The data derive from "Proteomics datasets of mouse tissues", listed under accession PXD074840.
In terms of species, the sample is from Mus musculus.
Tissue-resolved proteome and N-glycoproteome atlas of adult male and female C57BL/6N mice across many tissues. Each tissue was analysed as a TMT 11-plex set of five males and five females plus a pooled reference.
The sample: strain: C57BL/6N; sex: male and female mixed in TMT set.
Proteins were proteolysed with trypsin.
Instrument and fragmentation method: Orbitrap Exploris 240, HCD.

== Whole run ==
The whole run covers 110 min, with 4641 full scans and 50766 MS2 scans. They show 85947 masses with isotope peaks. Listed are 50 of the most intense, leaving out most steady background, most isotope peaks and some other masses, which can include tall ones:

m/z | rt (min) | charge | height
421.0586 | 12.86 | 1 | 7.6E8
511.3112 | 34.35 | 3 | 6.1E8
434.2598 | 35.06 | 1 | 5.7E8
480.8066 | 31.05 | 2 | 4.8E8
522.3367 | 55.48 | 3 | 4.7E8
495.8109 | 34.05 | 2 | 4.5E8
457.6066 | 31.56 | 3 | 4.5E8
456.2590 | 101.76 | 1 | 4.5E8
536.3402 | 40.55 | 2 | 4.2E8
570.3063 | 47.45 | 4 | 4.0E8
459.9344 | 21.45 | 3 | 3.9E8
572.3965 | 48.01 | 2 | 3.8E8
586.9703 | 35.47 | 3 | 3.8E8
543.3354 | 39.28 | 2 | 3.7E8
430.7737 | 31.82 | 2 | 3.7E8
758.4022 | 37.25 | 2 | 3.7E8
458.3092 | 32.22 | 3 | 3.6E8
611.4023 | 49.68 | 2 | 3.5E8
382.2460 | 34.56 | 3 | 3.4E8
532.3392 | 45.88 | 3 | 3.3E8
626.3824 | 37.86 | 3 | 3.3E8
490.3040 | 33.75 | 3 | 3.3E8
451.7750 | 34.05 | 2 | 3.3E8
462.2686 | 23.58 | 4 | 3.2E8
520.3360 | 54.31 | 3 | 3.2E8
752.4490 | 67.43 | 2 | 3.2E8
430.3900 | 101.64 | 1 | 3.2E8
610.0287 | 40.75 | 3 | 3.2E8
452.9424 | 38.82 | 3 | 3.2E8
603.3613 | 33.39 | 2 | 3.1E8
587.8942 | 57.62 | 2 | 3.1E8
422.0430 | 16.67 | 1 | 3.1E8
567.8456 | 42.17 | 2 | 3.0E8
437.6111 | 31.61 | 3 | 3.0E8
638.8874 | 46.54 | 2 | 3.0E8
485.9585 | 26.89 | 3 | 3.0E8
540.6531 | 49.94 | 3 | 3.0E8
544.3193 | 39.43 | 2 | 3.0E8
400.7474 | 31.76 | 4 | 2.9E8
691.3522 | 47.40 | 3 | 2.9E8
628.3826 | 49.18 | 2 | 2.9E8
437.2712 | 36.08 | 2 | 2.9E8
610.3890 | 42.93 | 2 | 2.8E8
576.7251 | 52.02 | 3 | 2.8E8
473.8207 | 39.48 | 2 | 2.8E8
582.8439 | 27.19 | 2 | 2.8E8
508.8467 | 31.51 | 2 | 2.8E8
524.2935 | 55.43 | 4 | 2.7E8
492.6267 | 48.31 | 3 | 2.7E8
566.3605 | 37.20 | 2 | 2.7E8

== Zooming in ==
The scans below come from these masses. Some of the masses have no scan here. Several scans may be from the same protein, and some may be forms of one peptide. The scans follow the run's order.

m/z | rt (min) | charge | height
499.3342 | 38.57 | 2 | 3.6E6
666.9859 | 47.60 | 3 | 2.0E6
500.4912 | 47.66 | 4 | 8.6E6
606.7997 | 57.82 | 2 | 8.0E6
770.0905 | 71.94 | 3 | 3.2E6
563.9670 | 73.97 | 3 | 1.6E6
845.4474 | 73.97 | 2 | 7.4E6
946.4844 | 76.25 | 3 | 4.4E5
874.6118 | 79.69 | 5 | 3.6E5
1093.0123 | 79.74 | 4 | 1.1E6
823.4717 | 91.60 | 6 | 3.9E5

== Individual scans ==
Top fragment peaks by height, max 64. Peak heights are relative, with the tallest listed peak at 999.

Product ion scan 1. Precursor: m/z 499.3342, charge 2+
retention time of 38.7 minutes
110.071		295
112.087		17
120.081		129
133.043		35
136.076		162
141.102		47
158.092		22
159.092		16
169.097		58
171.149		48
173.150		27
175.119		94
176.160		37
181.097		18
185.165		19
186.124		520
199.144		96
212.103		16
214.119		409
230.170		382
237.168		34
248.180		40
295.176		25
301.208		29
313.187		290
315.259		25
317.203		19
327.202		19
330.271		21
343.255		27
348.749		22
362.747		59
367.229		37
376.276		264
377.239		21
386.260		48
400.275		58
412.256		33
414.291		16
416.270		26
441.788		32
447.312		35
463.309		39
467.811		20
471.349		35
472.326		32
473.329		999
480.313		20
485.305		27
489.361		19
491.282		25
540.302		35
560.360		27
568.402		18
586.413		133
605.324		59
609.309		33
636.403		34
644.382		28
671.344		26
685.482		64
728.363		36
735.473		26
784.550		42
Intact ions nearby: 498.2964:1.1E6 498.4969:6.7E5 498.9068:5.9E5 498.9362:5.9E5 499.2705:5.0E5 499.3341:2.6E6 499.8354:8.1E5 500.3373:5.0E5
Peak assignments: 376.28 [y1], 473.33 [y2], 586.41 [y3], 685.48 [y4], 784.55 [y5], 214.12 [b2], 313.19 [b3], 412.26 [b4], 568.40 [y3-H2O], 295.18 [b3-H2O], 186.12 [a2], 171.15 [internal-VV-CO], 199.14 [internal-VV], 230.17 [cleaved tag]
Candidates:
#1 NVVVIPK(tmt) [high, 98%]
Source protein: aldose reductase (Akr1b10, Q8BIV6) (or a close relative)

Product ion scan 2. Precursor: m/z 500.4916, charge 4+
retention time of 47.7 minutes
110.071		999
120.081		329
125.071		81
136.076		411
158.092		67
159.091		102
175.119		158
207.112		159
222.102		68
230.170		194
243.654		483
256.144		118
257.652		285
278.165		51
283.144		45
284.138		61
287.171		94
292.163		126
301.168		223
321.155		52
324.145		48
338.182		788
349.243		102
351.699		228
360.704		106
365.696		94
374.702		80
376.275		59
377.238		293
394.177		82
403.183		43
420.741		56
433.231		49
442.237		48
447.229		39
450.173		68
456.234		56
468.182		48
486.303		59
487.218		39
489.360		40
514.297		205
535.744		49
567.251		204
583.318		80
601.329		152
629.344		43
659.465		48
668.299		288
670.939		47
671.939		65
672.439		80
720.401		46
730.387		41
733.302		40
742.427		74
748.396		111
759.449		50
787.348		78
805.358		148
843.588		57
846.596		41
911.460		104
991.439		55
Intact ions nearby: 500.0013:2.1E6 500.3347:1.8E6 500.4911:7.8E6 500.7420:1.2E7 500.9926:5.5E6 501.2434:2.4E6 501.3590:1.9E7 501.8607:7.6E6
Peak assignments: 175.12 [y1], 338.18 [y2], 567.25 [y5], 668.30 [y6], 805.36 [y7], 403.18 [y7++], 991.44 [y8], 377.24 [b1], 514.30 [b2], 257.65 [b2++], 601.33 [b3], 301.17 [b3++], 748.40 [b4], 374.70 [b4++], 911.46 [b5], 456.23 [b5++], 158.09 [y1-NH3], 321.16 [y2-NH3], 787.35 [y7-H2O], 394.18 [y7-H2O++], 487.22 [y8-H2O++], 535.74 [y9-H2O++], 583.32 [b3-H2O], 292.16 [b3-H2O++], 730.39 [b4-H2O], 365.70 [b4-H2O++], 447.23 [b5-H2O++], 349.24 [a1], 486.30 [a2], 720.40 [a4], 256.14 [internal-PW-CO], 284.14 [internal-PW], 324.15 [internal-WH], 110.07 [imm. H], 120.08 [imm. F], 136.08 [imm. Y], 159.09 [imm. W], 230.17 [cleaved tag]
Candidates:
#1 (tmt)-FHSFYPWHTGGDYR [high, 99%]
Source protein: Inositol oxygenase (Miox, Q9QXN5)

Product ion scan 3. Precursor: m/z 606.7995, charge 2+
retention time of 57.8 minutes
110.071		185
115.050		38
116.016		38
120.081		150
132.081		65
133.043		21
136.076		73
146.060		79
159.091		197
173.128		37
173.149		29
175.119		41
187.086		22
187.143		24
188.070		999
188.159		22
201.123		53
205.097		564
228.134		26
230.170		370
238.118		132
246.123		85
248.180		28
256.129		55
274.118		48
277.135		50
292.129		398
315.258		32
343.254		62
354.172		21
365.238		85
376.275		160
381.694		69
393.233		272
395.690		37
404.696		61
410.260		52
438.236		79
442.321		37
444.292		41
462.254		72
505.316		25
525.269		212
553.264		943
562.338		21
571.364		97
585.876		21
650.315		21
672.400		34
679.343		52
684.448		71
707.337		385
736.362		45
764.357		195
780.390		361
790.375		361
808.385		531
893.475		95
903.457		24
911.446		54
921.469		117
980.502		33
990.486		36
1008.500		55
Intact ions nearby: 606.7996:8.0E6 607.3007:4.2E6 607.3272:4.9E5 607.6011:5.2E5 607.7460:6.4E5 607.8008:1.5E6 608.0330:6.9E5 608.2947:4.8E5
Peak assignments: 205.10 [y1], 292.13 [y2], 393.23 [b1], 553.26 [b2], 650.32 [b3], 707.34 [b4], 808.39 [b5], 921.47 [b6], 1008.50 [b7], 187.09 [y1-H2O], 274.12 [y2-H2O], 790.38 [b5-H2O], 903.46 [b6-H2O], 990.49 [b7-H2O], 365.24 [a1], 525.27 [a2], 679.34 [a4], 780.39 [a5], 893.48 [a6], 980.50 [a7], 173.13 [internal-LS-CO], 201.12 [internal-LS], 238.12 [internal-PGT-H2O], 256.13 [internal-PGT], 133.04 [imm. C(cam)], 136.08 [imm. Y], 159.09 [imm. W], 230.17 [cleaved tag]
Candidates:
#1 (tmt)-YC(cam)PGTLSW [high, 99%]
Source protein: Inositol oxygenase (Miox, Q9QXN5)

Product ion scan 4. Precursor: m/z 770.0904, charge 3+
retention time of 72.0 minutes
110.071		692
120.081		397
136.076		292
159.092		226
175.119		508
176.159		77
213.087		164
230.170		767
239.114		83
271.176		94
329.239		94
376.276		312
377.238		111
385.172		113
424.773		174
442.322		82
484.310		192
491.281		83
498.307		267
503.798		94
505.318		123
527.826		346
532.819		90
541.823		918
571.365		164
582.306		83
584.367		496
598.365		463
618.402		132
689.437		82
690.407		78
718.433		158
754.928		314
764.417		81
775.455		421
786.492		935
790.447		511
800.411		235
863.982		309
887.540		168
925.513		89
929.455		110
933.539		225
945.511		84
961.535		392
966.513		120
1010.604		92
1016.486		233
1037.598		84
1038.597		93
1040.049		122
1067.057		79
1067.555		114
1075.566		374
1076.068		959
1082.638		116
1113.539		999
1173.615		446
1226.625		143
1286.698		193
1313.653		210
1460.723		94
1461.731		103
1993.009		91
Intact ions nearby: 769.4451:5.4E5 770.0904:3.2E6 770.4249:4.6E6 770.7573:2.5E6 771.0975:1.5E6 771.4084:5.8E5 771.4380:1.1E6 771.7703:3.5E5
Peak assignments: 175.12 [y1], 582.31 [y4], 800.41 [y6], 929.46 [y7], 1016.49 [y8], 1113.54 [y9], 1226.63 [y10], 1313.65 [y11], 1460.72 [y12], 966.51 [y14++], 377.24 [b1], 491.28 [b2], 424.77 [b3++], 498.31 [b4++], 1082.64 [b5], 541.82 [b5++], 598.37 [b6++], 690.41 [b8++], 754.93 [b9++], 790.45 [b10++], 863.98 [b11++], 945.51 [b12++], 271.18 [y2-NH3], 532.82 [b5-H2O++], 764.42 [p-NH3+++], 385.17 [internal-PSEA], 120.08 [imm. F], 136.08 [imm. Y], 230.17 [cleaved tag], 1461.73 [y12 isotope]
Candidates:
#1 (tmt)-FNK(tmt)FSLPSEAFYMIR [high, 99%]
Source protein: Inositol oxygenase (Miox, Q9QXN5)

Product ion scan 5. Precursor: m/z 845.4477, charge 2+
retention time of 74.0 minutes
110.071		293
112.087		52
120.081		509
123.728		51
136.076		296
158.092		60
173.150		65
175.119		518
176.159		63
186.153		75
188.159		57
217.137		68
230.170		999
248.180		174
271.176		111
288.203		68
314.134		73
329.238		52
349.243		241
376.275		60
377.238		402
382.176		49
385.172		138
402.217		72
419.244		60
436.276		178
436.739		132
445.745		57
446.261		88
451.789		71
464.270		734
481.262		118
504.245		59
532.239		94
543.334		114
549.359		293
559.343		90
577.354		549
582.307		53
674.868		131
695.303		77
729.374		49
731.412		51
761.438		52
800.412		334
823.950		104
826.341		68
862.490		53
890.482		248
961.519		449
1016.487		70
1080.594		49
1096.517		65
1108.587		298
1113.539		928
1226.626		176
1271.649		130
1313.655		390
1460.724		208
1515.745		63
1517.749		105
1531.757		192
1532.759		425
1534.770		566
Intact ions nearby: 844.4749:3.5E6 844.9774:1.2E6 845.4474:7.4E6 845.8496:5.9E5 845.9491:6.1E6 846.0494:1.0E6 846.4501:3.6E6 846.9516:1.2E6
Against scan 4, the neutral mass is about 618.37 Da lighter. Shared peaks include that scan's b1, y1, y4, y6, y8, y9, y10 and y11. Moved by the same mass: that scan's b5 to 464.27 (b2 here).
Peak assignments: 175.12 [y1], 288.20 [y2], 419.24 [y3], 582.31 [y4], 729.37 [y5], 800.41 [y6], 1016.49 [y8], 1113.54 [y9], 1226.63 [y10], 1313.66 [y11], 377.24 [b1], 464.27 [b2], 577.35 [b3], 761.44 [b5], 890.48 [b6], 961.52 [b7], 1108.59 [b8], 1271.65 [b9], 158.09 [y1-NH3], 271.18 [y2-NH3], 402.22 [y3-NH3], 1096.52 [y9-NH3], 446.26 [b2-H2O], 559.34 [b3-H2O], 349.24 [a1], 436.28 [a2], 549.36 [a3], 862.49 [a6], 1080.59 [a8], 314.13 [internal-PSE], 382.18 [internal-AFY], 385.17 [internal-PSEA], 532.24 [internal-PSEAF], 695.30 [internal-PSEAFY], 112.09 [imm. R-NH3], 120.08 [imm. F], 136.08 [imm. Y], 230.17 [cleaved tag]
Candidates:
#1 (tmt)-FSLPSEAFYMIR [high, 99%]
Source protein: Inositol oxygenase (Miox, Q9QXN5)

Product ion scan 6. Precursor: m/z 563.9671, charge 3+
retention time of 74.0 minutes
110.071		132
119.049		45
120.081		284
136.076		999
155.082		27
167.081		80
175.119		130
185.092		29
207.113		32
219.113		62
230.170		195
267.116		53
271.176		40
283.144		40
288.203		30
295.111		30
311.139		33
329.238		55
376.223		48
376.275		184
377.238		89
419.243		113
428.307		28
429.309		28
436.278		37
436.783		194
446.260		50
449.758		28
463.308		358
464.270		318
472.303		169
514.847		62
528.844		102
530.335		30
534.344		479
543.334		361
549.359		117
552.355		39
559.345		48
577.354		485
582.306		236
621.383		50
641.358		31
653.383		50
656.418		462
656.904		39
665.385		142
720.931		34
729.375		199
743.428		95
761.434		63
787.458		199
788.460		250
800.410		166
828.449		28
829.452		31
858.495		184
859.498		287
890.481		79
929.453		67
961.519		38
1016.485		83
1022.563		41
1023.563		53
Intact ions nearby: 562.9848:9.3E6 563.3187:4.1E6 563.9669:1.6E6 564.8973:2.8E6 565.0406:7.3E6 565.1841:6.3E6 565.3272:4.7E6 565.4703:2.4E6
The same neutral mass as scan 5, in a different charge state and at about the same time. Shared peaks include that scan's b7, y1, y2, y3, y4, y5, y6 and y8.
Peak assignments: 175.12 [y1], 288.20 [y2], 419.24 [y3], 582.31 [y4], 729.38 [y5], 800.41 [y6], 929.45 [y7], 1016.49 [y8], 377.24 [b1], 464.27 [b2], 577.35 [b3], 761.43 [b5], 890.48 [b6], 961.52 [b7], 271.18 [y2-NH3], 283.14 [y4-NH3++], 446.26 [b2-H2O], 559.35 [b3-H2O], 743.43 [b5-H2O], 436.28 [a2], 549.36 [a3], 167.08 [internal-PS-H2O], 185.09 [internal-PS], 219.11 [internal-AF], 267.12 [internal-YM-CO], 295.11 [internal-YM], 311.14 [internal-FY], 120.08 [imm. F], 136.08 [imm. Y], 230.17 [cleaved tag]
Candidates:
#1 (tmt)-FSLPSEAFYMIR [high, 99%]
Source protein: Inositol oxygenase (Miox, Q9QXN5)

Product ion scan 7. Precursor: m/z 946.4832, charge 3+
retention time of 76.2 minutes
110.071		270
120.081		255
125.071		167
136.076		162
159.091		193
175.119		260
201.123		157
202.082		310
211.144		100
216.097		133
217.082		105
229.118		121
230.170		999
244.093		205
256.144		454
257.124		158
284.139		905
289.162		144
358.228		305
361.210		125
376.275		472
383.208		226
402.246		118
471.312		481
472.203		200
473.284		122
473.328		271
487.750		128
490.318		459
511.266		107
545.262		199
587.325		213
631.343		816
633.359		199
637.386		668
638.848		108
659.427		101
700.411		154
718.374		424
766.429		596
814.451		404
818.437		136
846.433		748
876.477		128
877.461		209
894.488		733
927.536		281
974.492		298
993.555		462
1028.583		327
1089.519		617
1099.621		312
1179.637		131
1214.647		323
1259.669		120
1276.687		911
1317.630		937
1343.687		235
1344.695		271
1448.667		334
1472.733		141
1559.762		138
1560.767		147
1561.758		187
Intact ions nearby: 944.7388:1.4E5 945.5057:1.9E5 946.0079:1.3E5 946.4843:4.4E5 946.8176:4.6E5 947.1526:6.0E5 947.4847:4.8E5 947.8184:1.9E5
Peak assignments: 376.28 [y1], 490.32 [y2], 637.39 [y3], 766.43 [y4], 894.49 [y5], 993.56 [y6], 1179.64 [y7], 1276.69 [y8], 638.85 [y8++], 358.23 [b1], 471.31 [b2], 631.34 [b3], 718.37 [b4], 846.43 [b5], 974.49 [b6], 1089.52 [b7], 1317.63 [b9], 1448.67 [b10], 1561.76 [b11], 876.48 [y5-H2O], 877.46 [y5-NH3], 1259.67 [y8-NH3], 818.44 [a5], 201.12 [internal-DL-CO], 211.14 [internal-LP], 216.10 [internal-SQ], 229.12 [internal-DL], 244.09 [internal-QD], 256.14 [internal-PW-CO], 257.12 [internal-QQ], 284.14 [internal-PW], 383.21 [internal-PWV], 472.20 [internal-QDLD], 511.27 [internal-PWVQ], 120.08 [imm. F], 159.09 [imm. W], 230.17 [cleaved tag]
Candidates:
#1 (tmt)-QLC(cam)SQQDLDMLPWVQEFNK(tmt) [high, 99%]
Source protein: Inositol oxygenase (Miox, Q9QXN5)

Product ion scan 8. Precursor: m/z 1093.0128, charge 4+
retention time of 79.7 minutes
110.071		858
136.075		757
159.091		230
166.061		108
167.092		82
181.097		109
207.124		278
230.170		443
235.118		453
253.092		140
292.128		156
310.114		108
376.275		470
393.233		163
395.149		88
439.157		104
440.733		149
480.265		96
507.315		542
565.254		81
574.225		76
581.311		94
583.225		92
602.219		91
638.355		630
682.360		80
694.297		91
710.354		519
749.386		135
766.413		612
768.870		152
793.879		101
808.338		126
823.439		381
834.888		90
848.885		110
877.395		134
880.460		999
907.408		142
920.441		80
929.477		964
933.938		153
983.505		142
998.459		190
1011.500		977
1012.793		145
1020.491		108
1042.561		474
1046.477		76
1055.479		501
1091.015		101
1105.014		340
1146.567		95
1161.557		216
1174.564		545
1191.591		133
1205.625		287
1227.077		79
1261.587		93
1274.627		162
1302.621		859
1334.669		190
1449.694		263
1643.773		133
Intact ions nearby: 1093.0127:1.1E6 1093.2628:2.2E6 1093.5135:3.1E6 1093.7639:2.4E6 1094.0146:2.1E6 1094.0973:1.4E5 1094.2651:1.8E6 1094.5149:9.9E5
Peak assignments: 376.28 [y1], 507.32 [y2], 638.36 [y3], 766.41 [y4], 929.48 [y5], 1042.56 [y6], 1205.63 [y7], 1334.67 [y8], 1449.69 [y9], 793.88 [y10++], 1643.77 [y11], 393.23 [b1], 480.27 [b2], 581.31 [b3], 710.35 [b4], 823.44 [b5], 880.46 [b6], 1011.50 [b7], 1174.56 [b8], 1302.62 [b9], 768.87 [b11++], 848.89 [b12++], 877.40 [b13++], 933.94 [b14++], 998.46 [b15++], 1055.48 [b16++], 1105.01 [b17++], 1161.56 [b18++], 1227.08 [b19++], 749.39 [y4-NH3], 1046.48 [b16-H2O++], 1261.59 [b20-H2O++], 682.36 [a4], 983.51 [a7], 1146.57 [a8], 1274.63 [a9], 207.12 [internal-PH-CO], 235.12 [internal-PH], 253.09 [internal-HD], 292.13 [internal-YQ], 310.11 [internal-GHD], 395.15 [internal-PHC(cam)], 439.16 [internal-GHDE], 565.25 [internal-PHC(cam)GL], 694.30 [internal-PHC(cam)GLE], 110.07 [imm. H], 136.08 [imm. Y], 159.09 [imm. W], 230.17 [cleaved tag]
Candidates:
#1 (tmt)-YSTELGMYQPHC(cam)GLENVLMSWGHDEYLYQMMK(tmt) [high, 99%]
Source protein: Inositol oxygenase (Miox, Q9QXN5)

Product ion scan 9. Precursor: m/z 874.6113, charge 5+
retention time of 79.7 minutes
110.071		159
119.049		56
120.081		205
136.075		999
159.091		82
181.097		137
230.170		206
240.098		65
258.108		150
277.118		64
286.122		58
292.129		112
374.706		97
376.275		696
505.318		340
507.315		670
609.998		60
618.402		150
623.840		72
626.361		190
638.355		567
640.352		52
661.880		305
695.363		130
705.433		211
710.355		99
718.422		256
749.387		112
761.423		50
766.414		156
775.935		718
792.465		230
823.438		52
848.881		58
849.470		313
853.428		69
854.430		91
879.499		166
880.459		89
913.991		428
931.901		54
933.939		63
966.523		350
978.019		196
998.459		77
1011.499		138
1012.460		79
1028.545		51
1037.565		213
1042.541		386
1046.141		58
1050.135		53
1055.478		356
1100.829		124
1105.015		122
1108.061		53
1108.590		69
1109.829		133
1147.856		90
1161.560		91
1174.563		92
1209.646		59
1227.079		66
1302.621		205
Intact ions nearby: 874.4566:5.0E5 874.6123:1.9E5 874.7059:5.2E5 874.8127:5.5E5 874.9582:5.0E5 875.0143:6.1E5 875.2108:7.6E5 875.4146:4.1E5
Same neutral mass as scan 8, in a different charge state and at about the same time. Recurring here: scan 8's b16++, b17++, b18++, b19++, y1, y2, y3 and y4.
Peak assignments: 376.28 [y1], 507.32 [y2], 638.36 [y3], 766.41 [y4], 710.36 [b4], 823.44 [b5], 880.46 [b6], 1011.50 [b7], 1174.56 [b8], 1302.62 [b9], 848.88 [b12++], 933.94 [b14++], 998.46 [b15++], 1055.48 [b16++], 1105.02 [b17++], 1161.56 [b18++], 1227.08 [b19++], 1012.46 [b24+++], 1109.83 [b26+++], 749.39 [y4-NH3], 292.13 [internal-YQ], 110.07 [imm. H], 136.08 [imm. Y], 159.09 [imm. W], 230.17 [cleaved tag]
Candidates:
#1 (tmt)-YSTELGMYQPHC(cam)GLENVLMSWGHDEYLYQMMK(tmt) [high, 98%]
Source protein: Inositol oxygenase (Miox, Q9QXN5)
Further peaks fit a co-eluting peptide: (tmt)-EK(tmt)LC(cam)YVALDFEQEMATAASSSSLEK(tmt) (4+, m/z 874.46): 505.32 [y2], 618.40 [y3], 705.43 [y4], 792.47 [y5], 879.50 [y6], 966.52 [y7], 1037.57 [y8], 1209.65 [y10]

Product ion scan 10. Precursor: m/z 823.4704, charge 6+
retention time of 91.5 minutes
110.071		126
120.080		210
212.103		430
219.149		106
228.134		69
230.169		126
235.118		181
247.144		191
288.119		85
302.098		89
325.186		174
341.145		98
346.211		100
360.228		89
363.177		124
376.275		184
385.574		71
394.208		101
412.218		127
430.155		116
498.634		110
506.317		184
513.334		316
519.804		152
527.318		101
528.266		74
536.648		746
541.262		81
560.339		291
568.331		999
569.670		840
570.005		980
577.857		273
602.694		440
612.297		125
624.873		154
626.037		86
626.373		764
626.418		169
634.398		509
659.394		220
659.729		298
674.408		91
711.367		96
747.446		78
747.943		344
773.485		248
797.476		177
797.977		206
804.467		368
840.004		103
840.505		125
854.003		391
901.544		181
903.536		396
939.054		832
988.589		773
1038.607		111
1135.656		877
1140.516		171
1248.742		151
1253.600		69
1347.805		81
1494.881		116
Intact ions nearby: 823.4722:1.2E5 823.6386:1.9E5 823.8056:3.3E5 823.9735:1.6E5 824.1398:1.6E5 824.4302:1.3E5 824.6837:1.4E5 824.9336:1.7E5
Peak assignments: no assignments
Candidates: unassigned

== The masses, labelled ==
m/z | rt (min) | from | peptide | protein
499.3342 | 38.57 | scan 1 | NVVVIPK(tmt) | Akr1b10 (or a close relative)
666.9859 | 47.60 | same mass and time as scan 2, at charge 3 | (tmt)-FHSFYPWHTGGDYR | Miox
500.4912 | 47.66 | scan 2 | (tmt)-FHSFYPWHTGGDYR | Miox
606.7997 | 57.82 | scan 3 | (tmt)-YC(cam)PGTLSW | Miox
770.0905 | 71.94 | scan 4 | (tmt)-FNK(tmt)FSLPSEAFYMIR | Miox
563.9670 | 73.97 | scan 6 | (tmt)-FSLPSEAFYMIR | Miox
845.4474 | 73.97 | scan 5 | (tmt)-FSLPSEAFYMIR | Miox
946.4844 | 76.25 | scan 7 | (tmt)-QLC(cam)SQQDLDMLPWVQEFNK(tmt) | Miox
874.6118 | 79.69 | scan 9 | (tmt)-YSTELGMYQPHC(cam)GLENVLMSWGHDEYLYQMMK(tmt) | Miox
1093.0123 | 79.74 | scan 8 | (tmt)-YSTELGMYQPHC(cam)GLENVLMSWGHDEYLYQMMK(tmt) | Miox
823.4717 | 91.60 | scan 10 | unknown | -

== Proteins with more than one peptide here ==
- Scans 2, 3, 4, 5, 6, 7, 8 and 9: 6 peptides of Inositol oxygenase (Miox, Q9QXN5). These scans cover residues 172-251 and 278-285 of its 285 residues.